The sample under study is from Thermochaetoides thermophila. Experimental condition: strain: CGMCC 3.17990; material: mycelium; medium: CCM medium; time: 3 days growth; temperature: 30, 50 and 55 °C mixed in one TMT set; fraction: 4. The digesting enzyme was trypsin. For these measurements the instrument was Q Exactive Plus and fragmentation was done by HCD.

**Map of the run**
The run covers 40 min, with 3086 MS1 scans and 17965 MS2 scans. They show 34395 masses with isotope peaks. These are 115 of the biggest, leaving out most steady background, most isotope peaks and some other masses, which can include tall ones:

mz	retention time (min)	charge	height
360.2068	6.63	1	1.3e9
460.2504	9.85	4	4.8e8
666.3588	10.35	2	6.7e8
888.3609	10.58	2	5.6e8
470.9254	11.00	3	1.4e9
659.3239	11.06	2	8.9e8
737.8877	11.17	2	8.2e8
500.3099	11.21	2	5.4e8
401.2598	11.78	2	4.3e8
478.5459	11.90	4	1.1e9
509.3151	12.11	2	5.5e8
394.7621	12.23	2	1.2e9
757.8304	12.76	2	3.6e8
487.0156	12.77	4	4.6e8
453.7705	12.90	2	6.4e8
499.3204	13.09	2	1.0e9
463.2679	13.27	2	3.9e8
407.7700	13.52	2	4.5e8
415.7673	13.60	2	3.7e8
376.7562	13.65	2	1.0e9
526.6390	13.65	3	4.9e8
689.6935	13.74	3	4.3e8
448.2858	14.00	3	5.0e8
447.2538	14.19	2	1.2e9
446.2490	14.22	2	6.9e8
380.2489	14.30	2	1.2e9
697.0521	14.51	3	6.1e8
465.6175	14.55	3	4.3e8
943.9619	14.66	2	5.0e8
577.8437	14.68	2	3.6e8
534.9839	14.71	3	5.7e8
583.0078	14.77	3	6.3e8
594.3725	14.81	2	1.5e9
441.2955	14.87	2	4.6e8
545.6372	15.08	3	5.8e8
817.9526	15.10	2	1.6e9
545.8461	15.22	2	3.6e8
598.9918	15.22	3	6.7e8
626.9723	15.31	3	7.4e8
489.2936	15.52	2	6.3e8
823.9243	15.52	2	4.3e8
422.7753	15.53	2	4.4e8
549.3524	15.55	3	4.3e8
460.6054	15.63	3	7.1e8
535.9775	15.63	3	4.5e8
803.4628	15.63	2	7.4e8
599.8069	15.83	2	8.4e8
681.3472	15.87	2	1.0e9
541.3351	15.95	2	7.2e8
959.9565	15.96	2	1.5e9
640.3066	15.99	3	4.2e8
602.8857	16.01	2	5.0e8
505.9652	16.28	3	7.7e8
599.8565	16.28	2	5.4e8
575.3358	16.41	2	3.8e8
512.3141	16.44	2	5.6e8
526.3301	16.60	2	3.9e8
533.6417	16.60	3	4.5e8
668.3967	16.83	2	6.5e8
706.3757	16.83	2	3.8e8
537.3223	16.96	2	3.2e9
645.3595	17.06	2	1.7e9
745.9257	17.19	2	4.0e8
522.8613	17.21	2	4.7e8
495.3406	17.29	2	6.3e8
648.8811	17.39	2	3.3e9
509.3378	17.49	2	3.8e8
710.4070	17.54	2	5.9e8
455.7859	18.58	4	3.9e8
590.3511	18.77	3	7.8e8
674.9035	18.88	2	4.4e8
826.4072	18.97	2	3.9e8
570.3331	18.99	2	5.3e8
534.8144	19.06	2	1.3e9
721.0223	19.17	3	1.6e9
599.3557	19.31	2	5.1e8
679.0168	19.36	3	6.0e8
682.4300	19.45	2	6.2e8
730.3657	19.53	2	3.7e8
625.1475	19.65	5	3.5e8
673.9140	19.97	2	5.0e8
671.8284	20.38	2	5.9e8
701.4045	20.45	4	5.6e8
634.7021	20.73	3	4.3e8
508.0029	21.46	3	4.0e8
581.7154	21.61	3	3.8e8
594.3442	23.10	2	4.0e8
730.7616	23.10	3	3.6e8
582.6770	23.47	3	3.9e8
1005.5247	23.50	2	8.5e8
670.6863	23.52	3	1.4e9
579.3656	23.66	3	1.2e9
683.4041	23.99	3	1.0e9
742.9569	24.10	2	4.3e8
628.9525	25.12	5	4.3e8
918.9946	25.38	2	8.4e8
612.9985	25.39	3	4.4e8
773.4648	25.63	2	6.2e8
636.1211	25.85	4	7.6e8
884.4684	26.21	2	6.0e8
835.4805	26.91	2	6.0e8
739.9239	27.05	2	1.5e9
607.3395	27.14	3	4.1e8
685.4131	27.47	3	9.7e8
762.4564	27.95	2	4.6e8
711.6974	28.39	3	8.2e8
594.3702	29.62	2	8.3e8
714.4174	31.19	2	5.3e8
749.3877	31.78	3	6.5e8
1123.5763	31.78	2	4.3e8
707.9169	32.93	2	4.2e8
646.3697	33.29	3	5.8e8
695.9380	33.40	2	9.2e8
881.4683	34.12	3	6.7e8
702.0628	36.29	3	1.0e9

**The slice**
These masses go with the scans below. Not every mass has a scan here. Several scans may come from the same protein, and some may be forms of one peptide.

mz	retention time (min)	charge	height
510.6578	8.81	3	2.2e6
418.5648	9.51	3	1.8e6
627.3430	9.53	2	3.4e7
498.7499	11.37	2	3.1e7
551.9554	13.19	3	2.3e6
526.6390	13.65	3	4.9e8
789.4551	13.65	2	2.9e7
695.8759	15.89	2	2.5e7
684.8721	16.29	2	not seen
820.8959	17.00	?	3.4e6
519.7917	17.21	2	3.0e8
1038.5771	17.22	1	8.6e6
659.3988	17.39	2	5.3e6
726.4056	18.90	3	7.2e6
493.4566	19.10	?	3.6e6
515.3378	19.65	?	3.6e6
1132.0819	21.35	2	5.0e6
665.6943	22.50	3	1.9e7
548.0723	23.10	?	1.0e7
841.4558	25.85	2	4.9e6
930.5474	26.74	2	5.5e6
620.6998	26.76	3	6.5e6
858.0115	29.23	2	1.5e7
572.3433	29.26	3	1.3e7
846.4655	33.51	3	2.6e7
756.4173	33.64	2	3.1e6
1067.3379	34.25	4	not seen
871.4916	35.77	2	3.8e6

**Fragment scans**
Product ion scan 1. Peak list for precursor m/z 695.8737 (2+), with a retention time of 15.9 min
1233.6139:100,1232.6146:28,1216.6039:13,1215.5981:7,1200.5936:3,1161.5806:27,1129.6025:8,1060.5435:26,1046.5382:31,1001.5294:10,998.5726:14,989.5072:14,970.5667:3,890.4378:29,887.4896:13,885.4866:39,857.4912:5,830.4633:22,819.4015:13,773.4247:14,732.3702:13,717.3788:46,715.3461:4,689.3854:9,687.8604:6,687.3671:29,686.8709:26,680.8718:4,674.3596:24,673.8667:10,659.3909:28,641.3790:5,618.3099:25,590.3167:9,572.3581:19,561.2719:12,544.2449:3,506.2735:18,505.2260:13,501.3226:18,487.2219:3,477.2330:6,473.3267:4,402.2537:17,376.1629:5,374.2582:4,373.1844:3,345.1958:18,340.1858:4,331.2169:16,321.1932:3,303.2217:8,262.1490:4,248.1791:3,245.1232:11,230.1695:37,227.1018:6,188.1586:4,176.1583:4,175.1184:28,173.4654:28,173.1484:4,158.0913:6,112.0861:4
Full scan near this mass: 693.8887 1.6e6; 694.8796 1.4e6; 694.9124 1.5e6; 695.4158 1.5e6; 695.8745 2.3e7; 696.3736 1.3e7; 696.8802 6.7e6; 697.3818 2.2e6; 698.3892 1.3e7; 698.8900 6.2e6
Labelled peaks: {"y1": 175.1184, "y2": 262.1490, "y5": 561.2719, "y6": 674.3596, "y7": 773.4247, "y9": 1046.5382, "b1": 345.1958, "b2": 505.2260, "b3": 618.3099, "b4": 717.3788, "b5": 830.4633, "b6": 887.4896, "b7": 1001.5294, "y1-NH3": 158.0913, "y2-NH3": 245.1232, "y3-NH3": 373.1844, "y5-NH3": 544.2449, "a2": 477.2330, "a3": 590.3167, "a4": 689.3854, "imm(R-NH3)": 112.0861, "whole tag": 230.1695}
Interpretation: [TMT6plex]-DC[Carbamidomethyl]LVIGNQSR
Estimated probability: 90%

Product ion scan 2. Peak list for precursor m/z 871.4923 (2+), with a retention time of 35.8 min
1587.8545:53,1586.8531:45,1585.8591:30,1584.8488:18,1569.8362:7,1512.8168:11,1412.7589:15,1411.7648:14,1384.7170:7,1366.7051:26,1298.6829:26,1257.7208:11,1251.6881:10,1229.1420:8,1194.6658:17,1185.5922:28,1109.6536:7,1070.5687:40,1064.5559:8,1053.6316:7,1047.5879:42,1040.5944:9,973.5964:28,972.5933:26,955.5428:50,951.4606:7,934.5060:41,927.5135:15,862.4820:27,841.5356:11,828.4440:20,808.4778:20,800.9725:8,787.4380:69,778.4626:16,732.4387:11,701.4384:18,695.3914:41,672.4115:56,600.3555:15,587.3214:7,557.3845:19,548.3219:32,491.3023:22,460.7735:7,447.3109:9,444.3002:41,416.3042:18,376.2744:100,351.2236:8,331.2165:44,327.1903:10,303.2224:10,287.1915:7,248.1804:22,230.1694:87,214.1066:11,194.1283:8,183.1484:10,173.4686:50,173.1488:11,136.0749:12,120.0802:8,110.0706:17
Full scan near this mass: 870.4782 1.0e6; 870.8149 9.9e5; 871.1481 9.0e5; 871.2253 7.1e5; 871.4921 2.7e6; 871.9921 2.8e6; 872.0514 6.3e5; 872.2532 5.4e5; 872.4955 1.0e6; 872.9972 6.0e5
Labelled peaks: {"y1": 376.2744, "y2": 491.3023, "y3": 548.3219, "y4": 695.3914, "y5": 808.4778, "y6": 955.5428, "y7": 1070.5687, "y8": 1185.5922, "y9": 1298.6829, "y10": 1411.7648, "b1": 331.2165, "b2": 444.3002, "b3": 557.3845, "b4": 672.4115, "b5": 787.4380, "b6": 934.5060, "b7": 1047.5879, "b8": 1194.6658, "b9": 1251.6881, "b10": 1366.7051, "a1": 303.2224, "a2": 416.3042, "prec-H2O²⁺": 862.4820, "imm(F)": 120.0802, "whole tag": 230.1694, "y10+i": 1412.7589}
Interpretation: [TMT6plex]-TIIDDFLFGN[Deamidated]K[TMT6plex]
Estimated probability: 99%
From: Glucoamylase (CTHT_0020730, G0S3E5, Chaetomium thermophilum)

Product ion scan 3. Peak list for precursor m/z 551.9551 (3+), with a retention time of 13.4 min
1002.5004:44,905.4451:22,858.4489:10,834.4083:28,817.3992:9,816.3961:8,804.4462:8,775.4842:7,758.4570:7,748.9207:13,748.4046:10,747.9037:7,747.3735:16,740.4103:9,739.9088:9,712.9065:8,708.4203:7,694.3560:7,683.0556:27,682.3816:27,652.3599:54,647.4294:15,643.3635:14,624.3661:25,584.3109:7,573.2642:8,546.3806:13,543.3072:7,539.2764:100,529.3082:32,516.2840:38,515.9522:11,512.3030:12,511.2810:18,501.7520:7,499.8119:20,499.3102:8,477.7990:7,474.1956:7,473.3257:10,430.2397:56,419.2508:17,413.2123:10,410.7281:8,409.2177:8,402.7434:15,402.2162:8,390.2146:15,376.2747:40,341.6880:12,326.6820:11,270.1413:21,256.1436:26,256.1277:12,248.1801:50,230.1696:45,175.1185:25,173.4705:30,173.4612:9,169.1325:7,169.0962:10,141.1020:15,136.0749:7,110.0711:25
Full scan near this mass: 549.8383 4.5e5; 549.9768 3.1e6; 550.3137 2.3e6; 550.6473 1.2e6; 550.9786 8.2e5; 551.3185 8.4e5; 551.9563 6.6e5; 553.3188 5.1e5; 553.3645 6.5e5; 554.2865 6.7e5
Labelled peaks: {"y1": 175.1185, "y4": 430.2397, "y5": 529.3082, "y6": 747.3735, "y7": 834.4083, "y8": 905.4451, "y9": 1002.5004, "y9²⁺": 501.7520, "b2": 402.2162, "b3": 539.2764, "b3²⁺": 270.1413, "b4": 652.3599, "b4²⁺": 326.6820, "b6²⁺": 410.7281, "y4-NH3": 413.2123, "y7-H2O": 816.3961, "a3": 511.2810, "a4": 624.3661, "int PA-CO": 141.1020, "int PA": 169.0962, "int PAS": 256.1277, "int PASW[Dioxidation]": 474.1956, "int PASW[Dioxidation]V": 573.2642, "imm(H)": 110.0711, "whole tag": 230.1696}
Interpretation: [TMT6plex]-DGHLPASW[Dioxidation]VPTGR
Estimated probability: 90%
From: Glucoamylase (CTHT_0020730, G0S3E5, Chaetomium thermophilum)

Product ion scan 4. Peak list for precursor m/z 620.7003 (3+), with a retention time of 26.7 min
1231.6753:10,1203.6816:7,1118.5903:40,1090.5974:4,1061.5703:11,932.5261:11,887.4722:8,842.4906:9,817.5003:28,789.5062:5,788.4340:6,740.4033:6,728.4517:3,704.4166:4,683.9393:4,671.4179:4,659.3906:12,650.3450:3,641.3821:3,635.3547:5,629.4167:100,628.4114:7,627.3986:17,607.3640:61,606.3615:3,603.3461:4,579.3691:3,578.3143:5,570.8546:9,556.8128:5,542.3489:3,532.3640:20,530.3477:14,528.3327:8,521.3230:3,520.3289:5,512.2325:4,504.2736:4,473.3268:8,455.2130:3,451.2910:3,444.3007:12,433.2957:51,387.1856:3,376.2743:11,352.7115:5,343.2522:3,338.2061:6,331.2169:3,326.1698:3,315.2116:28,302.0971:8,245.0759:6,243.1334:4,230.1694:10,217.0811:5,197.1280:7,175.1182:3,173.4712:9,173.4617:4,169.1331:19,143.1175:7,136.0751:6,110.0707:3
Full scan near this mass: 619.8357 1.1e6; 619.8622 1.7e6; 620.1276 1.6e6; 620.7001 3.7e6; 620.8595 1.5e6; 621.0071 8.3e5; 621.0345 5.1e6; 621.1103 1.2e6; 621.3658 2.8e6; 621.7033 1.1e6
Labelled peaks: {"y1": 376.2743, "y2": 433.2957, "y3": 532.3640, "y4": 629.4167, "y4²⁺": 315.2116, "b1": 331.2169, "b2": 444.3007, "b3": 607.3640, "b4": 704.4166, "b5": 817.5003, "b6": 932.5261, "b7": 1061.5703, "b8": 1118.5903, "b9": 1231.6753, "a3": 579.3691, "a5": 789.5062, "a8": 1090.5974, "a9": 1203.6816, "int PV-CO": 169.1331, "int PV": 197.1280, "int N[Deamidated]E-CO": 217.0811, "int N[Deamidated]E": 245.0759, "int N[Deamidated]EG": 302.0971, "int PIN[Deamidated]": 326.1698, "int PIN[Deamidated]E": 455.2130, "int PIN[Deamidated]EG": 512.2325, "imm(Y)": 136.0751, "whole tag": 230.1694}
Interpretation: [TMT6plex]-TLYPIN[Deamidated]EGIPVGK[TMT6plex]
Estimated probability: 99%
From: Glucoamylase (CTHT_0020730, G0S3E5, Chaetomium thermophilum)

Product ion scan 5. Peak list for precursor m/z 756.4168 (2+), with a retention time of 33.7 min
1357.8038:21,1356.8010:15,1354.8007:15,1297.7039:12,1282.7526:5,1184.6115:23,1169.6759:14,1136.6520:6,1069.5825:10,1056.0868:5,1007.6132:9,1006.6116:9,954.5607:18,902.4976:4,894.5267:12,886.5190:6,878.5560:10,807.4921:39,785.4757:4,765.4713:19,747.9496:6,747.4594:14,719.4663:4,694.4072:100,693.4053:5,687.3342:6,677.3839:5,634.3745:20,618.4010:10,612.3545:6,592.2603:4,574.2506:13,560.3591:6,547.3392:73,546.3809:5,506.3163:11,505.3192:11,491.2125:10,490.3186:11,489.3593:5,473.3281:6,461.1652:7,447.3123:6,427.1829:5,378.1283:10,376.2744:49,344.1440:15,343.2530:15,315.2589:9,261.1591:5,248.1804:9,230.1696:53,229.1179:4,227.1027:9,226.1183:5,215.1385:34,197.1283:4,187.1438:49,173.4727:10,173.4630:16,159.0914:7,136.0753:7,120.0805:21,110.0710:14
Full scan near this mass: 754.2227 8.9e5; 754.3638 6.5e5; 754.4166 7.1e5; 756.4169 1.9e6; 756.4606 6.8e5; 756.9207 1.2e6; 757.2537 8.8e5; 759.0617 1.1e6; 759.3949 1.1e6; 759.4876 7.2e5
Labelled peaks: {"y1": 376.2744, "y2": 490.3186, "y3": 547.3392, "y4": 694.4072, "y5": 807.4921, "y6": 954.5607, "y7": 1069.5825, "y8": 1184.6115, "y9": 1297.7039, "b2": 215.1385, "y4-NH3": 677.3839, "b2-H2O": 197.1283, "b6-H2O": 687.3342, "a2": 187.1438, "int ID": 229.1179, "int FL": 261.1591, "int IDD": 344.1440, "int DDF": 378.1283, "int IDDF": 491.2125, "imm(F)": 120.0805, "whole tag": 230.1696}
Interpretation: TIIDDFLFGNK[TMT6plex]
Estimated probability: 99%
From: Glucoamylase (CTHT_0020730, G0S3E5, Chaetomium thermophilum)

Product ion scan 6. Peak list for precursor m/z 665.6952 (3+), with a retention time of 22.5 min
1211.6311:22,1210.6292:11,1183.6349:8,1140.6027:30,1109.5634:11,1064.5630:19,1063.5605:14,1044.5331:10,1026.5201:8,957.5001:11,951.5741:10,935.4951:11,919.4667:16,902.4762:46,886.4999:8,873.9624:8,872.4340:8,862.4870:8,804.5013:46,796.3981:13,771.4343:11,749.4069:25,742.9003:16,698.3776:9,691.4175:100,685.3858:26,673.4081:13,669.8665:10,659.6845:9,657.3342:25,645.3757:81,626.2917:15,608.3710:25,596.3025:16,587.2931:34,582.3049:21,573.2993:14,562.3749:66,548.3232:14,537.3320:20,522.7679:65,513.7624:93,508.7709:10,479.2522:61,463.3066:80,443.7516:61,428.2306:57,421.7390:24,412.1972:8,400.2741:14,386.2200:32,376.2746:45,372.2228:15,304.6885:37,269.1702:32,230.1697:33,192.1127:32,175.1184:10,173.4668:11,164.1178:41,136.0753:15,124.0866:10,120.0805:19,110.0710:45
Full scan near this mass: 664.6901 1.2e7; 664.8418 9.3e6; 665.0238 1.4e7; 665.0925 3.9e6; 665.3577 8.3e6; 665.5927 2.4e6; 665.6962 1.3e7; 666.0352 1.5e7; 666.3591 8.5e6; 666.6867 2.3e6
Labelled peaks: {"y1": 376.2746, "y2": 463.3066, "y3": 562.3749, "y4": 691.4175, "y5": 804.5013, "y6": 951.5741, "b2": 400.2741, "b3": 537.3320, "b3²⁺": 269.1702, "b4": 608.3710, "b4²⁺": 304.6885, "b5": 771.4343, "b5²⁺": 386.2200, "b6²⁺": 421.7390, "b7": 957.5001, "b7²⁺": 479.2522, "b8": 1044.5331, "b8²⁺": 522.7679, "b9²⁺": 596.3025, "y4-H2O": 673.4081, "b8-H2O": 1026.5201, "b8-H2O²⁺": 513.7624, "b9-H2O²⁺": 587.2931, "imm(H)": 110.0710, "imm(F)": 120.0805, "imm(Y)": 136.0753, "whole tag": 230.1697}
Interpretation: [TMT6plex]-AVHAYADSFIEVSK[TMT6plex]
Estimated probability: 90%
From: Glucoamylase (CTHT_0020730, G0S3E5, Chaetomium thermophilum)

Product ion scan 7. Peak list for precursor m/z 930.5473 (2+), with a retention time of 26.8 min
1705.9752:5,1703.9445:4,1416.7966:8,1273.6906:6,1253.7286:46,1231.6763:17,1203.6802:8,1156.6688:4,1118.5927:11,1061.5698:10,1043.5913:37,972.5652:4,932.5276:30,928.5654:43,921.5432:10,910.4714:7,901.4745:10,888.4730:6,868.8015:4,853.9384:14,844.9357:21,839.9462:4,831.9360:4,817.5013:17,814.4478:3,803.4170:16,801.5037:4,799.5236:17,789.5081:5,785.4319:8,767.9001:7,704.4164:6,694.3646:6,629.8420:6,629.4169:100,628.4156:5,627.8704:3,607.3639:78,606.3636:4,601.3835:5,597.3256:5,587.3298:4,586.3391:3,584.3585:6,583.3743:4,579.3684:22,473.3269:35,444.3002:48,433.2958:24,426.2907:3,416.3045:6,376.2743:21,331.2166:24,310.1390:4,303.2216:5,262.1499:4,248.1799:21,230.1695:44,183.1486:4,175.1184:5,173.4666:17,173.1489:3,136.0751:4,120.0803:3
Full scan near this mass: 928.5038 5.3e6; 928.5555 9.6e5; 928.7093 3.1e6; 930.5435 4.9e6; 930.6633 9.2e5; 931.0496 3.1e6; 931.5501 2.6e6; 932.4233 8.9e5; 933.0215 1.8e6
The same neutral mass as scan 4, at another charge and at about the same time. The peaks in common include scan 4's b5, b6, b7, b8, b9, y1, y2 and y4.
Labelled peaks: {"y1": 376.2743, "y2": 433.2958, "y4": 629.4169, "y6": 799.5236, "y7": 928.5654, "y8": 1043.5913, "y9": 1156.6688, "y10": 1253.7286, "y11": 1416.7966, "b1": 331.2166, "b2": 444.3002, "b3": 607.3639, "b4": 704.4164, "b5": 817.5013, "b6": 932.5276, "b7": 1061.5698, "b8": 1118.5927, "b9": 1231.6763, "b2-H2O": 426.2907, "a1": 303.2216, "a2": 416.3045, "a3": 579.3684, "a5": 789.5081, "a9": 1203.6802, "prec-H2O²⁺": 921.5432, "imm(Y)": 136.0751, "whole tag": 230.1695}
Interpretation: [TMT6plex]-TLYPIN[Deamidated]EGIPVGK[TMT6plex]
Estimated probability: 99%
From: Glucoamylase (CTHT_0020730, G0S3E5, Chaetomium thermophilum)

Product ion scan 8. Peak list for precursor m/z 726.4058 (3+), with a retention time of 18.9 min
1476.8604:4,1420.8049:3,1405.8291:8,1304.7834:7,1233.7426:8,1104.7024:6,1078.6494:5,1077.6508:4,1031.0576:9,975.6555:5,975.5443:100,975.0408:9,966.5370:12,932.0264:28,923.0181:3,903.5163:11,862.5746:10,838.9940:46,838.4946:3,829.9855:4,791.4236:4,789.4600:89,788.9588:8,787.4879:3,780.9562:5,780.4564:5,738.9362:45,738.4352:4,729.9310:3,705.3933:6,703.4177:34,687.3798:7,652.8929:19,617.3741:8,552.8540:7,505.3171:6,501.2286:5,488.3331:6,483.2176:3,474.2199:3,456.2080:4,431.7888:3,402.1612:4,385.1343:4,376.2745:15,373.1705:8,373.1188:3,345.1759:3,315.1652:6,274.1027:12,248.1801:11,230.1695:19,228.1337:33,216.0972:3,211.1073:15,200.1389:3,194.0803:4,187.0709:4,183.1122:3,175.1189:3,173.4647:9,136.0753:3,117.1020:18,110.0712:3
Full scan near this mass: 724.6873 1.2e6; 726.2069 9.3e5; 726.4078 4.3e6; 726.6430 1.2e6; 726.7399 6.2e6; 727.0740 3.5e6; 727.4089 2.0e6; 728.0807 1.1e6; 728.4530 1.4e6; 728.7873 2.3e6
Labelled peaks: {"y1": 376.2745, "y2": 505.3171, "y3": 862.5746, "y3²⁺": 431.7888, "y4": 975.6555, "y4²⁺": 488.3331, "y5": 1104.7024, "y5²⁺": 552.8540, "y6": 1233.7426, "y6²⁺": 617.3741, "y7": 1304.7834, "y7²⁺": 652.8929, "y8": 1405.8291, "y8²⁺": 703.4177, "y9": 1476.8604, "y9²⁺": 738.9362, "y10²⁺": 789.4600, "y11²⁺": 838.9940, "y12²⁺": 903.5163, "y13²⁺": 932.0264, "y14²⁺": 975.5443, "b2": 228.1337, "b3": 315.1652, "b5": 501.2286, "y9-H2O²⁺": 729.9310, "y10-H2O²⁺": 780.4564, "y11-H2O²⁺": 829.9855, "y13-H2O²⁺": 923.0181, "y14-H2O²⁺": 966.5370, "y15-NH3²⁺": 1031.0576, "b2-NH3": 211.1073, "b5-H2O": 483.2176, "a2": 200.1389, "int GE": 187.0709, "int QS": 216.0972, "int SGE": 274.1027, "int TATA": 345.1759, "int SGEV": 373.1705, "int QSGE": 402.1612, "whole tag": 230.1695, "y10-H2O²⁺+i": 780.9562}
Interpretation: VQSGEVTATAEEIK[TMT6plex]EK[TMT6plex]
Estimated probability: 99%
From: Iron-sulfur cluster biogenesis chaperone, mitochondrial (CTHT_0033740, G0S5V3, Chaetomium thermophilum)

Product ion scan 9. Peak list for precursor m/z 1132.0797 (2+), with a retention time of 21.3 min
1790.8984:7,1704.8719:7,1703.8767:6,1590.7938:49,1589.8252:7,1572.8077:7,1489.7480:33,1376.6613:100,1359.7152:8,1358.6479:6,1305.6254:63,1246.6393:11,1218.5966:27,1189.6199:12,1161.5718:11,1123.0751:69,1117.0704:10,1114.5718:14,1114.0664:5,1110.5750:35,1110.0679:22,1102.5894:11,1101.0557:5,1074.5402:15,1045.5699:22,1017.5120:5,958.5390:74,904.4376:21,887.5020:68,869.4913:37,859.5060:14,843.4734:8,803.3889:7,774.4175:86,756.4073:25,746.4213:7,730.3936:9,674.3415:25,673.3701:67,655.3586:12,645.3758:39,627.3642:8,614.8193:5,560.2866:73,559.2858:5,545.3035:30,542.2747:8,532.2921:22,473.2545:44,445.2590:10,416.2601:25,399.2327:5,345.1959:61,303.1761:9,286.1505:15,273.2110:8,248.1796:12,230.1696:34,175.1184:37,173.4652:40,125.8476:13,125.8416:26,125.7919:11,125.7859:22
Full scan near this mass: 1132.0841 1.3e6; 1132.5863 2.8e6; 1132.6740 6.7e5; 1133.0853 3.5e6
Labelled peaks: {"y1": 175.1184, "y2": 303.1761, "y3": 416.2601, "y4": 545.3035, "y5": 674.3415, "y6": 803.3889, "y7": 904.4376, "y8": 1017.5120, "y9": 1074.5402, "y10": 1161.5718, "y11": 1218.5966, "y12": 1305.6254, "y13": 1376.6613, "y14": 1489.7480, "y15": 1590.7938, "y16": 1703.8767, "y17": 1790.8984, "b1": 345.1959, "b2": 473.2545, "b3": 560.2866, "b4": 673.3701, "b5": 774.4175, "b6": 887.5020, "b7": 958.5390, "b8": 1045.5699, "b9": 1102.5894, "b10": 1189.6199, "b11": 1246.6393, "b14": 1589.8252, "y2-NH3": 286.1505, "y3-NH3": 399.2327, "y13-H2O": 1358.6479, "b3-H2O": 542.2747, "b4-H2O": 655.3586, "b5-H2O": 756.4073, "b6-H2O": 869.4913, "a2": 445.2590, "a3": 532.2921, "a4": 645.3758, "a5": 746.4213, "a6": 859.5060, "prec-H2O²⁺": 1123.0751, "whole tag": 230.1696, "y16+i": 1704.8719}
Interpretation: [TMT6plex]-DQSITIASGSGLTEEEIQR
Estimated probability: 99%
From: Iron-sulfur cluster biogenesis chaperone, mitochondrial (CTHT_0033740, G0S5V3, Chaetomium thermophilum)

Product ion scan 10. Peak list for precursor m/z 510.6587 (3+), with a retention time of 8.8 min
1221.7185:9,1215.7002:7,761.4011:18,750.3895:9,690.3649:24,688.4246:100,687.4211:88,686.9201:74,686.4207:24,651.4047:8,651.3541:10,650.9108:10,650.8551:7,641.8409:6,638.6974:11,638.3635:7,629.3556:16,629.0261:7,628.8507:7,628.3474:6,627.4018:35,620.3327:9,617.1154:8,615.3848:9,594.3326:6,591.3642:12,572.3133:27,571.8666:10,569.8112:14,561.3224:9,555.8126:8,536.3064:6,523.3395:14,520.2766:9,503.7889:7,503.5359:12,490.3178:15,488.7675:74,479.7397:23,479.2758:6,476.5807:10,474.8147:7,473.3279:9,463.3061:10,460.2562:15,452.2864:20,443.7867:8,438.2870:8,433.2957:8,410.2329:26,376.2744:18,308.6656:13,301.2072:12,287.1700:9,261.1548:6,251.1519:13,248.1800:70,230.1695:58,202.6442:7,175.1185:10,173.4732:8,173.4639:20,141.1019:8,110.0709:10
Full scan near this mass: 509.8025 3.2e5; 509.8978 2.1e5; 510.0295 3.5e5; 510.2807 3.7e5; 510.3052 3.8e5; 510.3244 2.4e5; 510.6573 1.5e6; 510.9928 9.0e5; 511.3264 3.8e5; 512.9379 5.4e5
Labelled peaks: {"y1": 376.2744, "y2": 473.3279, "y4": 627.4018, "y7²⁺": 571.8666, "y8²⁺": 615.3848, "b1": 301.2072, "b5²⁺": 452.2864, "whole tag": 230.1695}
Interpretation: [TMT6plex]-ASASK[TMT6plex]PGPK[TMT6plex]
Estimated probability: 75%
From: Bromo domain-containing protein (CTHT_0038800, G0S8N9, Chaetomium thermophilum), if the peptide is right

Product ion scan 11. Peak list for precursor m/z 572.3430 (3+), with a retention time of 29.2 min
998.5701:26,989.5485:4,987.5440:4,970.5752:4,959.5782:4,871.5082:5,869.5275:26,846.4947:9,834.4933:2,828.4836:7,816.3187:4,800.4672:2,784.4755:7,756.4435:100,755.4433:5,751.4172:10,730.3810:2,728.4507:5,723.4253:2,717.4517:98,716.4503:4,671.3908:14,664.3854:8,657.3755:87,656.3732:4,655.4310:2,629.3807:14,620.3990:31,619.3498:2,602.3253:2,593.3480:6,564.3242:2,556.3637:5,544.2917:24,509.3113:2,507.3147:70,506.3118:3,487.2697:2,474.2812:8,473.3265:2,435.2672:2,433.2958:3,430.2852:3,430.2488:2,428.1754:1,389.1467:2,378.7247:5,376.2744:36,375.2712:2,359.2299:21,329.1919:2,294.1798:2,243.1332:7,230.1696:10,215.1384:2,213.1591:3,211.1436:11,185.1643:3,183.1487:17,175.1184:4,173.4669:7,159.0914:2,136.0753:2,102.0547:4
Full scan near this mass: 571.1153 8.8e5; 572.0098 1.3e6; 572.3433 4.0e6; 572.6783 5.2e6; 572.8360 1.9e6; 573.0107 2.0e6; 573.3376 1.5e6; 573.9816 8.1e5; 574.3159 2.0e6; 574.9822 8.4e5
Labelled peaks: {"y1": 376.2744, "y2": 507.3147, "y3": 620.3990, "y4": 717.4517, "y4²⁺": 359.2299, "y5": 846.4947, "y6": 959.5782, "b2": 430.2488, "b3": 487.2697, "b4": 544.2917, "b5": 657.3755, "b6": 756.4435, "b7": 869.5275, "b8": 998.5701, "y5-H2O": 828.4836, "a5": 629.3807, "a6": 728.4507, "a8": 970.5752, "int PL-CO": 183.1487, "int IV-CO": 185.1643, "int PL": 211.1436, "int IV": 213.1591, "int LE-CO": 215.1384, "int LE": 243.1332, "imm(E)": 102.0547, "whole tag": 230.1696}
Interpretation: [TMT6plex]-EAGGIVLEPLMK[TMT6plex]
Estimated probability: 99%
From: Elongation factor G, mitochondrial (MEF1, G0SBX5, Chaetomium thermophilum)

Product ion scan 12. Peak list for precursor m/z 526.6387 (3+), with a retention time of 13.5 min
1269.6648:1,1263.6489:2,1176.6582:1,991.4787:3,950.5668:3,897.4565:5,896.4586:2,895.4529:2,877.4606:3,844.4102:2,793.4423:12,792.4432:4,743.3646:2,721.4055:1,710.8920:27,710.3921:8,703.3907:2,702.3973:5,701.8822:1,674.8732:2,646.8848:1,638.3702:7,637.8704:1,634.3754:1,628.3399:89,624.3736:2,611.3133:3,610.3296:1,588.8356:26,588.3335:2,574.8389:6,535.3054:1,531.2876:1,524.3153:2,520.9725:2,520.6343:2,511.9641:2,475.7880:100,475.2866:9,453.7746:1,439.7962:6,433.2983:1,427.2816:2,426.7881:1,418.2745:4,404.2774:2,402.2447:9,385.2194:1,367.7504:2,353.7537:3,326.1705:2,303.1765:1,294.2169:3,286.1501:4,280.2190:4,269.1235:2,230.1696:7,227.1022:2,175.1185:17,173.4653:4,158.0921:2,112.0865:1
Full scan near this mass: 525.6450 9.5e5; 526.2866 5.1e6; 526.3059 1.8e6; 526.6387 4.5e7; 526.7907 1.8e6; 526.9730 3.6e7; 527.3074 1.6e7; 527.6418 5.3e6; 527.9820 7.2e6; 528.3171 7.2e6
Labelled peaks: {"y1": 175.1185, "y2": 303.1765, "y3": 402.2447, "y4": 531.2876, "y5": 628.3399, "y6": 743.3646, "y7": 844.4102, "y8": 991.4787, "b1²⁺": 294.2169, "b2²⁺": 367.7504, "b3²⁺": 418.2745, "b4": 950.5668, "b4²⁺": 475.7880, "b5²⁺": 524.3153, "b6": 1176.6582, "b6²⁺": 588.8356, "b7²⁺": 638.3702, "b8²⁺": 702.3973, "y1-NH3": 158.0921, "y2-NH3": 286.1501, "y3-NH3": 385.2194, "y5-H2O": 610.3296, "y5-NH3": 611.3133, "prec-H2O³⁺": 520.6343, "int PE": 227.1022, "int PEV": 326.1705, "imm(R-NH3)": 112.0865, "whole tag": 230.1696, "prec-H2O³⁺+i": 520.9725}
Interpretation: [TMT6plex]-K[TMT6plex]FTDPEVQR
Estimated probability: 99%
From: Iron-sulfur cluster biogenesis chaperone, mitochondrial (CTHT_0033740, G0S5V3, Chaetomium thermophilum)

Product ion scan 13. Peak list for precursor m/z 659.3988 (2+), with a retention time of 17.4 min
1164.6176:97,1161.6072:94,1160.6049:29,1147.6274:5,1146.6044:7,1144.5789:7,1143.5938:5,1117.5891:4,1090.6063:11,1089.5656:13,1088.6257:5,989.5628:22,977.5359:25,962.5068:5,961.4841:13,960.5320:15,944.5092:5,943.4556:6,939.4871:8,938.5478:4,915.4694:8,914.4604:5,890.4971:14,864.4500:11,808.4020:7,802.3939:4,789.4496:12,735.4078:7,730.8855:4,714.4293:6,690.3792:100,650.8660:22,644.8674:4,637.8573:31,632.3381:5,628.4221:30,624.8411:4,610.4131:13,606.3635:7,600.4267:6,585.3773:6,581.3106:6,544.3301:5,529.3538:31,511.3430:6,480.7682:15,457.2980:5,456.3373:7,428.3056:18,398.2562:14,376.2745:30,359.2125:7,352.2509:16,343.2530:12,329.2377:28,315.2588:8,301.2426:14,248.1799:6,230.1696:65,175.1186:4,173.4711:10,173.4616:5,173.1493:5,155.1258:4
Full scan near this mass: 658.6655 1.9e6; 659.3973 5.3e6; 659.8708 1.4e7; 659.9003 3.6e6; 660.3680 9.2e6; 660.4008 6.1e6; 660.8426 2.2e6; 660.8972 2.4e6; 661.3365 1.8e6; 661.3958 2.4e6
Labelled peaks: {"y1": 376.2745, "y4": 690.3792, "y5": 789.4496, "y6": 890.4971, "y7": 989.5628, "b1": 329.2377, "b2": 428.3056, "b3": 529.3538, "b4": 628.4221, "b3-H2O": 511.3430, "b4-H2O": 610.4131, "a1": 301.2426, "a4": 600.4267, "whole tag": 230.1696}
Interpretation: [TMT6plex]-VVTVPGC[Carbamidomethyl]K[TMT6plex]
Estimated probability: 99%
From: Glucoamylase (CTHT_0020730, G0S3E5, Chaetomium thermophilum)
Apparently also in the isolation window: [TMT6plex]-IIEETEK[TMT6plex] [z=2] - b2 456.3373, b3 585.3773, y3 606.3635, y4 735.4078, y5 864.4500, b6 944.5092, y6 977.5359

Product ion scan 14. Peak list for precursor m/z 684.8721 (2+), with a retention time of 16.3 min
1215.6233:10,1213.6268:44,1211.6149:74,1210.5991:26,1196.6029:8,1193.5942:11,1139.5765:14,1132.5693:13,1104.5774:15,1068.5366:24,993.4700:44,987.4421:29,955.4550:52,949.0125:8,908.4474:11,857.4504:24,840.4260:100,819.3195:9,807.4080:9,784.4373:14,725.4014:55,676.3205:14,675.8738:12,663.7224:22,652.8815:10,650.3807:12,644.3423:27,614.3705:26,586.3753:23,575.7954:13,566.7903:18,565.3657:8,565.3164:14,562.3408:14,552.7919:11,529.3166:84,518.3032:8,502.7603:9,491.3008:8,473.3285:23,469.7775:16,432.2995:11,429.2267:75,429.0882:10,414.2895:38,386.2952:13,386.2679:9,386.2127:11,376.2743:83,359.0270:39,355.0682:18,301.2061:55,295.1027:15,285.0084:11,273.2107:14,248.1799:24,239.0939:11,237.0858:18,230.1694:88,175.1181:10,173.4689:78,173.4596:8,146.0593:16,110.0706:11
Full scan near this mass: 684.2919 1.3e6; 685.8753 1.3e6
Labelled peaks: {"y1": 376.2743, "y2": 491.3008, "y3": 562.3408, "y4": 725.4014, "y5": 840.4260, "y6": 955.4550, "y7": 1068.5366, "b1": 301.2061, "b2": 414.2895, "b3": 529.3166, "b4": 644.3423, "b5": 807.4080, "b7": 993.4700, "a1": 273.2107, "a2": 386.2952, "whole tag": 230.1694}
Interpretation: [TMT6plex]-ALN[Deamidated]DYADK[TMT6plex]
Estimated probability: 99%
From: Iron-sulfur cluster biogenesis chaperone, mitochondrial (CTHT_0033740, G0S5V3, Chaetomium thermophilum)

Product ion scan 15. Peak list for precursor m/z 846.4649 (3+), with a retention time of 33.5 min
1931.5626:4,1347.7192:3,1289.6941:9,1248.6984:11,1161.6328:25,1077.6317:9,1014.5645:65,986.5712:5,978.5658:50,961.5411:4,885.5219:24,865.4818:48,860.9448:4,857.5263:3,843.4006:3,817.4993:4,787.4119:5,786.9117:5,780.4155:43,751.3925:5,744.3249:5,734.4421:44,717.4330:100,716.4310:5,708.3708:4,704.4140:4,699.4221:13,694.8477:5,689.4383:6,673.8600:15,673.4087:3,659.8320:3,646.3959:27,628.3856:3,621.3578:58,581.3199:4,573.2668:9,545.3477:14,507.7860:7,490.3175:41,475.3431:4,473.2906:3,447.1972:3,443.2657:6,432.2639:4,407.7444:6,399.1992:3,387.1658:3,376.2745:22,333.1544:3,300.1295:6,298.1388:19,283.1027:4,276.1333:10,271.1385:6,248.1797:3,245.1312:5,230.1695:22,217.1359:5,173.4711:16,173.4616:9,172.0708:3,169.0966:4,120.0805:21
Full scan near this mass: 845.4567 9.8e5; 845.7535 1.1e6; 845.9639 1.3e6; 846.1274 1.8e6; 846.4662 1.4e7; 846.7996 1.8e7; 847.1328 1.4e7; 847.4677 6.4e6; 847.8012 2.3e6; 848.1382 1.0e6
Labelled peaks: {"y1": 376.2745, "y2": 490.3175, "y3": 621.3578, "y4": 734.4421, "y5": 865.4818, "y6": 978.5658, "y7": 1077.6317, "y9": 1248.6984, "b2": 432.2639, "b3": 545.3477, "b4": 646.3959, "b5": 717.4330, "b7": 885.5219, "b8": 1014.5645, "b9": 1161.6328, "b10": 1289.6941, "y2-NH3": 473.2906, "y4-H2O": 716.4310, "y6-NH3": 961.5411, "b4-H2O": 628.3856, "b5-H2O": 699.4221, "a5": 689.4383, "a7": 857.5263, "a8": 986.5712, "int AP": 169.0966, "int GN": 172.0708, "int LM-CO": 217.1359, "int LM": 245.1312, "int GNV": 271.1385, "int FQ": 276.1333, "int PAE": 298.1388, "int QGN": 300.1295, "int FQG": 333.1544, "int QGNV": 399.1992, "int FQGN": 447.1972, "int PAEFQ": 573.2668, "imm(F)": 120.0805, "whole tag": 230.1695}
Interpretation: [TMT6plex]-TTITAPAEFQGNVLMLMNK[TMT6plex]
Estimated probability: 99%
From: Elongation factor G, mitochondrial (MEF1, G0SBX5, Chaetomium thermophilum)

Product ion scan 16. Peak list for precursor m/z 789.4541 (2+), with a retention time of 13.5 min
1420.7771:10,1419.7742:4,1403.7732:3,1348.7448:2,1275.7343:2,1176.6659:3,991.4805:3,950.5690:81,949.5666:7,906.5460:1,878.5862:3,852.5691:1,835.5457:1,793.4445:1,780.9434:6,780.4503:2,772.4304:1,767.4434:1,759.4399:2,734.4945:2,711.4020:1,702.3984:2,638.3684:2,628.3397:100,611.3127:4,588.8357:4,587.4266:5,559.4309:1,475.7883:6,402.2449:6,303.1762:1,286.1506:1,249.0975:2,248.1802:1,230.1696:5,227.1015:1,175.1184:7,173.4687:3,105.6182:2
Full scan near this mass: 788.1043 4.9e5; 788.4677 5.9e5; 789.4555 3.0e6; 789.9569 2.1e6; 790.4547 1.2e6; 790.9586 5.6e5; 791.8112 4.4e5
The same neutral mass as scan 12, at another charge and at about the same time. The peaks in common include that scan's b6²⁺, b7²⁺, b8²⁺, y1, y2, y3, y5 and y8.
Labelled peaks: {"y1": 175.1184, "y2": 303.1762, "y3": 402.2449, "y5": 628.3397, "y8": 991.4805, "b1": 587.4266, "b2": 734.4945, "b3": 835.5457, "b4": 950.5690, "b4²⁺": 475.7883, "b6": 1176.6659, "b6²⁺": 588.8357, "b7": 1275.7343, "b7²⁺": 638.3684, "b8²⁺": 702.3984, "y2-NH3": 286.1506, "y5-NH3": 611.3127, "a1": 559.4309, "prec-H2O²⁺": 780.4503, "prec-NH3²⁺": 780.9434, "int PE": 227.1015, "whole tag": 230.1696}
Interpretation: [TMT6plex]-K[TMT6plex]FTDPEVQR
Estimated probability: 99%
From: Iron-sulfur cluster biogenesis chaperone, mitochondrial (CTHT_0033740, G0S5V3, Chaetomium thermophilum)

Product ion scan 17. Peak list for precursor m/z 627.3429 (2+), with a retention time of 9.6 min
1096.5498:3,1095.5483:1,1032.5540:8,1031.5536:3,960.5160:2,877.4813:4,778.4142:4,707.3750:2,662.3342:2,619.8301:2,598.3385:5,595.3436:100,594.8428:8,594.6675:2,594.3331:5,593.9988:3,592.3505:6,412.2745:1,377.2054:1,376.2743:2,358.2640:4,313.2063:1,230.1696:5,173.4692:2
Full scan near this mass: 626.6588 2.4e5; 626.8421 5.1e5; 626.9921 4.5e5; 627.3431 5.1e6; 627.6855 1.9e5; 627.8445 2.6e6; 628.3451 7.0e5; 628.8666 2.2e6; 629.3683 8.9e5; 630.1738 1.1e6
Labelled peaks: {"y1": 376.2743, "y3": 592.3505, "y4": 707.3750, "y5": 778.4142, "y6": 877.4813, "b1": 377.2054, "b4": 662.3342, "y1-H2O": 358.2640, "b2-CH4SO": 412.2745, "b4-CH4SO": 598.3385, "prec-CH4SO²⁺": 595.3436, "whole tag": 230.1696}
Interpretation: [TMT6plex]-M[Oxidation]VADSEK[TMT6plex]
Estimated probability: 90%
From: Iron-sulfur cluster biogenesis chaperone, mitochondrial (CTHT_0033740, G0S5V3, Chaetomium thermophilum)

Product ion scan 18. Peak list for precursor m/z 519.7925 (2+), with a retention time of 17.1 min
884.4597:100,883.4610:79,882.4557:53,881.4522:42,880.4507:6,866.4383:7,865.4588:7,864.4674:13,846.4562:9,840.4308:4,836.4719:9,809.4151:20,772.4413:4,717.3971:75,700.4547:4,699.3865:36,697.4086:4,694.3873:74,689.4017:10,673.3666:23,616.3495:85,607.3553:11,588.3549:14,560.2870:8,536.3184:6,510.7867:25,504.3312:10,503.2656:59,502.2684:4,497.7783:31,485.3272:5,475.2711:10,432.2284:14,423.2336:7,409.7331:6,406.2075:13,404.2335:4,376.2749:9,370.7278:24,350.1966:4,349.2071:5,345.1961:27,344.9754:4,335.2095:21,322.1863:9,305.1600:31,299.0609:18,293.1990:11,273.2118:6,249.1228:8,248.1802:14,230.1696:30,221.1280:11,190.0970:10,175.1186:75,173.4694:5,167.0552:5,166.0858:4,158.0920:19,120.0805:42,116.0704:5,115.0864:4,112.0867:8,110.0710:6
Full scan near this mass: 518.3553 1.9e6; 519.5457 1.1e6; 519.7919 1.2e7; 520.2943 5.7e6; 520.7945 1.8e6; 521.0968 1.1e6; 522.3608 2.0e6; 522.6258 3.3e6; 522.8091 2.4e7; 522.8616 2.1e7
Labelled peaks: {"y1": 175.1186, "y2": 322.1863, "y3": 423.2336, "y4": 536.3184, "y5": 607.3553, "y6": 694.3873, "b1": 345.1961, "b2": 432.2284, "b3": 503.2656, "b4": 616.3495, "b5": 717.3971, "b6": 864.4674, "y1-NH3": 158.0920, "y2-NH3": 305.1600, "y3-NH3": 406.2075, "b5-H2O": 699.3865, "b6-H2O": 846.4562, "a2": 404.2335, "a3": 475.2711, "a4": 588.3549, "a5": 689.4017, "a6": 836.4719, "prec-H2O²⁺": 510.7867, "int TF-CO": 221.1280, "int TF": 249.1228, "imm(R-NH3)": 112.0867, "imm(F)": 120.0805, "whole tag": 230.1696}
Interpretation: [TMT6plex]-DSALTFR
Estimated probability: 99%
From: Glucoamylase (CTHT_0020730, G0S3E5, Chaetomium thermophilum)

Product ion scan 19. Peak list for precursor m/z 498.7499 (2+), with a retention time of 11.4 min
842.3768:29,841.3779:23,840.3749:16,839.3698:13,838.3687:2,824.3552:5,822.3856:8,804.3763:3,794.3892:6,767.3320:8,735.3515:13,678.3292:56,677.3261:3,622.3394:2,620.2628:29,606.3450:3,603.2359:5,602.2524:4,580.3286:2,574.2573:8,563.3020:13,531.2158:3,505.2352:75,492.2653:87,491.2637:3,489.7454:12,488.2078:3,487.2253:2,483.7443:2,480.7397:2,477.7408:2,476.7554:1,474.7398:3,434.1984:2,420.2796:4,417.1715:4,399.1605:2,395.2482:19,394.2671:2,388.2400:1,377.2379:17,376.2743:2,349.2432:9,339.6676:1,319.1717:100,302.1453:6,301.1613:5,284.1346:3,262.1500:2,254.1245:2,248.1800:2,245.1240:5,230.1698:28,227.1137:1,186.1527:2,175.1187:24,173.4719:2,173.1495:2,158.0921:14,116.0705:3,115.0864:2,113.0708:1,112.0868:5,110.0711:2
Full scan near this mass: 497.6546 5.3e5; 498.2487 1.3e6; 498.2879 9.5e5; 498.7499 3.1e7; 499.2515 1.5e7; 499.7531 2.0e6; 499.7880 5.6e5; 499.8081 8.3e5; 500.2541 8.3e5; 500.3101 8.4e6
Labelled peaks: {"y1": 175.1187, "y2": 262.1500, "y3": 319.1717, "y4": 434.1984, "y5": 505.2352, "y6": 620.2628, "b1": 377.2379, "b2": 492.2653, "b3": 563.3020, "b4": 678.3292, "b5": 735.3515, "b6": 822.3856, "y1-NH3": 158.0921, "y2-NH3": 245.1240, "y3-H2O": 301.1613, "y3-NH3": 302.1453, "y4-NH3": 417.1715, "y5-H2O": 487.2253, "y5-NH3": 488.2078, "y6-H2O": 602.2524, "y6-NH3": 603.2359, "b6-H2O": 804.3763, "a1": 349.2432, "a6": 794.3892, "prec-H2O²⁺": 489.7454, "imm(R-NH3)": 112.0868, "whole tag": 230.1698}
Interpretation: [TMT6plex]-FN[Deamidated]ADGSR
Estimated probability: 99%
From: Glucoamylase (CTHT_0020730, G0S3E5, Chaetomium thermophilum)

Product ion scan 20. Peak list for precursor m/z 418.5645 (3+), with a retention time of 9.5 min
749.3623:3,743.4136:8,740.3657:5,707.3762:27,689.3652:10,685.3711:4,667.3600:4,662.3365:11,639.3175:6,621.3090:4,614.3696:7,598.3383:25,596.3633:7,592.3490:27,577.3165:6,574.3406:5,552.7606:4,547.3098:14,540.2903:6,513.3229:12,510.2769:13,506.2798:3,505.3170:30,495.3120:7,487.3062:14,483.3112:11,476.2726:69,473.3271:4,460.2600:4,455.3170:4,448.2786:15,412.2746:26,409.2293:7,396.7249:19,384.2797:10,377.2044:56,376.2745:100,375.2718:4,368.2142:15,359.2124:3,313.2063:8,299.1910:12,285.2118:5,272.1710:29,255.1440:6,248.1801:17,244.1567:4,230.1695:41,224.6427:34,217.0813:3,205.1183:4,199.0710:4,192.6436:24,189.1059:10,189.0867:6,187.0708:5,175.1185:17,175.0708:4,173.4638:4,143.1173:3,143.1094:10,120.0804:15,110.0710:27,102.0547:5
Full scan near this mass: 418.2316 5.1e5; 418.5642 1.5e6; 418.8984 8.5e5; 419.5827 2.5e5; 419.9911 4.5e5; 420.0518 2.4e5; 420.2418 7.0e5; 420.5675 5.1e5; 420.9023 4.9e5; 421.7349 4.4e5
The same neutral mass as scan 17, in a different charge state and at about the same time. The peaks in common include scan 17's b1, b4, y1, y3 and y4.
Labelled peaks: {"y1": 376.2745, "y2": 505.3170, "y3": 592.3490, "y4": 707.3762, "b1": 377.2044, "b2": 476.2726, "b3": 547.3098, "b4": 662.3365, "b5": 749.3623, "y2-H2O": 487.3062, "y2-H2O²⁺": 244.1567, "y3-H2O": 574.3406, "y4-H2O": 689.3652, "b2-CH4SO": 412.2746, "b3-CH4SO": 483.3112, "b4-CH4SO": 598.3383, "b5-CH4SO": 685.3711, "a2": 448.2786, "int AD": 187.0708, "int SE-CO": 189.0867, "int SE-H2O": 199.0710, "int SE": 217.0813, "imm(E)": 102.0547, "whole tag": 230.1695}
Interpretation: [TMT6plex]-M[Oxidation]VADSEK[TMT6plex]
Estimated probability: 99%
From: Iron-sulfur cluster biogenesis chaperone, mitochondrial (CTHT_0033740, G0S5V3, Chaetomium thermophilum)

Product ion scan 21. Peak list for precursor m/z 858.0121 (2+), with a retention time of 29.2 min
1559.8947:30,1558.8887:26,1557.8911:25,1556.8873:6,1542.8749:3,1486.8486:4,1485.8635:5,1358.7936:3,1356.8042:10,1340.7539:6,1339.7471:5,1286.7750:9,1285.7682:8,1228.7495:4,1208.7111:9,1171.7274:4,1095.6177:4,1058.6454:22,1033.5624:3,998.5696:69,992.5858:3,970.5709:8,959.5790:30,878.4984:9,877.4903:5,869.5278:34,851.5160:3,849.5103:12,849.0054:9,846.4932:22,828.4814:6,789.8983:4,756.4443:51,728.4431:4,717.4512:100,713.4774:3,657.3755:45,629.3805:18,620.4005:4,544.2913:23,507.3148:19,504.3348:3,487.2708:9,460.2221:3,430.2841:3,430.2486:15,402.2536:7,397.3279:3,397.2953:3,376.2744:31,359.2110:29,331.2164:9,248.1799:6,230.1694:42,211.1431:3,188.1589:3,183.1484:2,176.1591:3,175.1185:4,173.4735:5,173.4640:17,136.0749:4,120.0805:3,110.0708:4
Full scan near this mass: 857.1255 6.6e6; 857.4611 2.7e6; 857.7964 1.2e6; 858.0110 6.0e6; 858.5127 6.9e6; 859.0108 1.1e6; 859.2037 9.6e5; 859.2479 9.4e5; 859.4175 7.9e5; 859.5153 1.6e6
Same neutral mass as scan 11, in a different charge state and at about the same time. The peaks in common include that scan's b7, b8, y1, y2, y3, y4, y5 and y6.
Labelled peaks: {"y1": 376.2744, "y2": 507.3148, "y3": 620.4005, "y4": 717.4512, "y5": 846.4932, "y6": 959.5790, "y7": 1058.6454, "y8": 1171.7274, "y9": 1228.7495, "y10": 1285.7682, "y11": 1356.8042, "b1": 359.2110, "b2": 430.2486, "b3": 487.2708, "b4": 544.2913, "b5": 657.3755, "b6": 756.4443, "b7": 869.5278, "b8": 998.5696, "b9": 1095.6177, "b10": 1208.7111, "b11": 1339.7471, "y5-H2O": 828.4814, "b7-H2O": 851.5160, "a1": 331.2164, "a2": 402.2536, "a5": 629.3805, "a6": 728.4431, "a8": 970.5709, "prec-H2O²⁺": 849.0054, "int PL-CO": 183.1484, "int PL": 211.1431, "whole tag": 230.1694, "prec-H2O²⁺+i": 849.5103, "y10+i": 1286.7750, "b11+i": 1340.7539}
Interpretation: [TMT6plex]-EAGGIVLEPLMK[TMT6plex]
Estimated probability: 99%
From: Elongation factor G, mitochondrial (MEF1, G0SBX5, Chaetomium thermophilum)

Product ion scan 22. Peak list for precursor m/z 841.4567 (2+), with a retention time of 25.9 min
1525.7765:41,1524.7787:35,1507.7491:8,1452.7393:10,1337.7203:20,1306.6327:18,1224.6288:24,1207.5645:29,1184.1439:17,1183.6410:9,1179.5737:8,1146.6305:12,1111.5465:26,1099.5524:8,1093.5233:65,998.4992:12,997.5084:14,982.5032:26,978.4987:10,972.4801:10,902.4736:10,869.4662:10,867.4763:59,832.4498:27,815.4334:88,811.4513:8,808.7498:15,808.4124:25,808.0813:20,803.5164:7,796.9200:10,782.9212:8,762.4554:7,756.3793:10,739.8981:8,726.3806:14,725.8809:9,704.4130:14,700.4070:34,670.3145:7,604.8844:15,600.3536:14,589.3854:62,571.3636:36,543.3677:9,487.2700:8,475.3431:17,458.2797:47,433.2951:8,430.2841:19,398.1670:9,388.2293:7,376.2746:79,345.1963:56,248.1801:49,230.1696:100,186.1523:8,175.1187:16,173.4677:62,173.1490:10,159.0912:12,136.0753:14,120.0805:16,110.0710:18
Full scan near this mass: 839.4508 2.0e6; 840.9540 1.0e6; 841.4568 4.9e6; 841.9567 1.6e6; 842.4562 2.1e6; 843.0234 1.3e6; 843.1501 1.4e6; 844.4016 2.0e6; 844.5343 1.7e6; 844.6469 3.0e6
Labelled peaks: {"y1": 376.2746, "y2": 475.3431, "y3": 589.3854, "y4": 704.4130, "y5": 867.4763, "y6": 982.5032, "y7": 1111.5465, "y8": 1224.6288, "y9": 1337.7203, "b1": 345.1963, "b2": 458.2797, "b3": 571.3636, "b4": 700.4070, "b5": 815.4334, "b6": 978.4987, "b7": 1093.5233, "b8": 1207.5645, "b9": 1306.6327, "a2": 430.2841, "a3": 543.3677, "a8": 1179.5737, "prec-H2O²⁺": 832.4498, "imm(Y)": 136.0753, "whole tag": 230.1696}
Interpretation: [TMT6plex]-DLLEDYDNVK[TMT6plex]
Estimated probability: 99%
From: Geranylgeranyl transferase type-2 subunit alpha (CTHT_0004670, G0RXX9, Chaetomium thermophilum)

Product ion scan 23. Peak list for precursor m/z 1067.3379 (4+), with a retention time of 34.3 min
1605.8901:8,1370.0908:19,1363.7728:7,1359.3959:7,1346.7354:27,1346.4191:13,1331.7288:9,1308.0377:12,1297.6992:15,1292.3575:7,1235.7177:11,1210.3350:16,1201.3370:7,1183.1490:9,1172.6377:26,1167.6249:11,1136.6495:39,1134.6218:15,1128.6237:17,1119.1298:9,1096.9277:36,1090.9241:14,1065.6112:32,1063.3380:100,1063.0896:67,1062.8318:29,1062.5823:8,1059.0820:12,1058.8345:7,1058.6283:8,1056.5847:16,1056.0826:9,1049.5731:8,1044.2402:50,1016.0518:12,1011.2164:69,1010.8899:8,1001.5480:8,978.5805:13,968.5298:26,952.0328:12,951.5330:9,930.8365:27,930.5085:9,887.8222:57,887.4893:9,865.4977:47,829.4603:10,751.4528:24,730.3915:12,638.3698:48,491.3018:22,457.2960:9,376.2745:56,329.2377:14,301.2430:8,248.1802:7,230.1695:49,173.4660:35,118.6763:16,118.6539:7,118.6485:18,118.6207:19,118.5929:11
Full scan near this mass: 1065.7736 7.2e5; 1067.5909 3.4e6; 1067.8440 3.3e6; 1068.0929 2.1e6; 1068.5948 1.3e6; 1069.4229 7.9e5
Labelled peaks: {"y1": 376.2745, "y2": 491.3018, "y3": 638.3698, "y4": 751.4528, "y5": 865.4977, "y6": 978.5805, "y7": 1065.6112, "y8": 1136.6495, "y9": 1235.7177, "y10": 1363.7728, "y12": 1605.8901, "y16²⁺": 1183.1490, "b1": 329.2377, "b2": 457.2960, "b5": 730.3915, "b6": 829.4603, "b7": 930.5085, "b8": 1001.5480, "b14²⁺": 951.5330, "b15²⁺": 1016.0518, "b18³⁺": 887.8222, "b19³⁺": 930.8365, "b20³⁺": 968.5298, "b21³⁺": 1011.2164, "b22³⁺": 1044.2402, "b24³⁺": 1096.9277, "b25³⁺": 1134.6218, "b26³⁺": 1172.6377, "b27³⁺": 1210.3350, "b29³⁺": 1297.6992, "a1": 301.2430, "prec-H2O⁴⁺": 1062.8318, "prec-NH3⁴⁺": 1063.0896, "whole tag": 230.1695, "b14²⁺+i": 952.0328, "prec-NH3⁴⁺+i": 1063.3380}
Interpretation: [TMT6plex]-VQSGEVTATAEEIK[TMT6plex]EK[TMT6plex]TD[Carbamidomethyl]ELQVASLNLFDK[TMT6plex]
Estimated probability: 40%
Could also be: [TMT6plex]-VQSGEVTATAEEIK[TMT6plex]EK[TMT6plex]TDE[Carbamidomethyl]LQVASLNLFDK[TMT6plex] [25%]; [TMT6plex]-VQSGEVTATAEEIK[TMT6plex]E[Carbamidomethyl]K[TMT6plex]TDELQVASLNLFDK[TMT6plex] [5%]
From: Iron-sulfur cluster biogenesis chaperone, mitochondrial (CTHT_0033740, G0S5V3, Chaetomium thermophilum), if the peptide is right

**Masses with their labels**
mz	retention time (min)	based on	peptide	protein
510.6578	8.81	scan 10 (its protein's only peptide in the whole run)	[TMT6plex]-ASASK[TMT6plex]PGPK[TMT6plex] (uncertain)	Bromo domain-containing protein (G0S8N9), if the peptide is right (rests on one peptide)
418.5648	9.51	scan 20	[TMT6plex]-M[Oxidation]VADSEK[TMT6plex]	Iron-sulfur cluster biogenesis chaperone, mitochondrial (G0S5V3)
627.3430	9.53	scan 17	[TMT6plex]-M[Oxidation]VADSEK[TMT6plex]	Iron-sulfur cluster biogenesis chaperone, mitochondrial (G0S5V3)
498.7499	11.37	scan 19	[TMT6plex]-FN[Deamidated]ADGSR	Glucoamylase (G0S3E5)
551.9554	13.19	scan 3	[TMT6plex]-DGHLPASW[Dioxidation]VPTGR	Glucoamylase (G0S3E5)
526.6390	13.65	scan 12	[TMT6plex]-K[TMT6plex]FTDPEVQR	Iron-sulfur cluster biogenesis chaperone, mitochondrial (G0S5V3)
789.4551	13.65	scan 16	[TMT6plex]-K[TMT6plex]FTDPEVQR	Iron-sulfur cluster biogenesis chaperone, mitochondrial (G0S5V3)
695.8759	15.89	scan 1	[TMT6plex]-DC[Carbamidomethyl]LVIGNQSR	-
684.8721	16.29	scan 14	[TMT6plex]-ALN[Deamidated]DYADK[TMT6plex]	Iron-sulfur cluster biogenesis chaperone, mitochondrial (G0S5V3)
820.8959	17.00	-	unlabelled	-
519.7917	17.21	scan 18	[TMT6plex]-DSALTFR	Glucoamylase (G0S3E5)
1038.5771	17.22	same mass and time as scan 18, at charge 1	[TMT6plex]-DSALTFR	Glucoamylase (G0S3E5)
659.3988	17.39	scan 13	[TMT6plex]-VVTVPGC[Carbamidomethyl]K[TMT6plex]	Glucoamylase (G0S3E5)
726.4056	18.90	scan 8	VQSGEVTATAEEIK[TMT6plex]EK[TMT6plex]	Iron-sulfur cluster biogenesis chaperone, mitochondrial (G0S5V3)
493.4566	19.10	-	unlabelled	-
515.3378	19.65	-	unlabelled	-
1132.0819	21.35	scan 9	[TMT6plex]-DQSITIASGSGLTEEEIQR	Iron-sulfur cluster biogenesis chaperone, mitochondrial (G0S5V3)
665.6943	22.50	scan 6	[TMT6plex]-AVHAYADSFIEVSK[TMT6plex]	Glucoamylase (G0S3E5)
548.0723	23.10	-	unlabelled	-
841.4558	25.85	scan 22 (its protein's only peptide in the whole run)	[TMT6plex]-DLLEDYDNVK[TMT6plex]	Geranylgeranyl transferase type-2 subunit alpha (G0RXX9) (rests on one peptide)
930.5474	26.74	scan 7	[TMT6plex]-TLYPIN[Deamidated]EGIPVGK[TMT6plex]	Glucoamylase (G0S3E5)
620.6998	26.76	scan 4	[TMT6plex]-TLYPIN[Deamidated]EGIPVGK[TMT6plex]	Glucoamylase (G0S3E5)
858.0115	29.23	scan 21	[TMT6plex]-EAGGIVLEPLMK[TMT6plex]	MEF1
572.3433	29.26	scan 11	[TMT6plex]-EAGGIVLEPLMK[TMT6plex]	MEF1
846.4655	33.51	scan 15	[TMT6plex]-TTITAPAEFQGNVLMLMNK[TMT6plex]	MEF1
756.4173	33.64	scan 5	TIIDDFLFGNK[TMT6plex]	Glucoamylase (G0S3E5)
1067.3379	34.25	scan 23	[TMT6plex]-VQSGEVTATAEEIK[TMT6plex]EK[TMT6plex]TD[Carbamidomethyl]ELQVASLNLFDK[TMT6plex] (only a guess)	Iron-sulfur cluster biogenesis chaperone, mitochondrial (G0S5V3), if the peptide is right
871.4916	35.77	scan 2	[TMT6plex]-TIIDDFLFGN[Deamidated]K[TMT6plex]	Glucoamylase (G0S3E5)

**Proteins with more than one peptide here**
- Scans 2, 3, 4, 5, 6, 7, 13, 18 and 19: 7 peptides of Glucoamylase (CTHT_0020730, G0S3E5, Chaetomium thermophilum). These scans cover residues 112-129, 167-173, 351-363, 440-453, 495-507 and 631-638 of its 663 residues.
- Scans 8, 9, 12, 14, 16, 17 and 20: 5 peptides of Iron-sulfur cluster biogenesis chaperone, mitochondrial (CTHT_0033740, G0S5V3, Chaetomium thermophilum). These scans cover residues 115-123, 530-555, 583-590 and 613-628 of its 663 residues. Scan 23 may belong here too.
- Scans 11, 15 and 21: 2 peptides of Elongation factor G, mitochondrial (MEF1, G0SBX5, Chaetomium thermophilum). These scans cover residues 1188-1218 of its 1292 residues.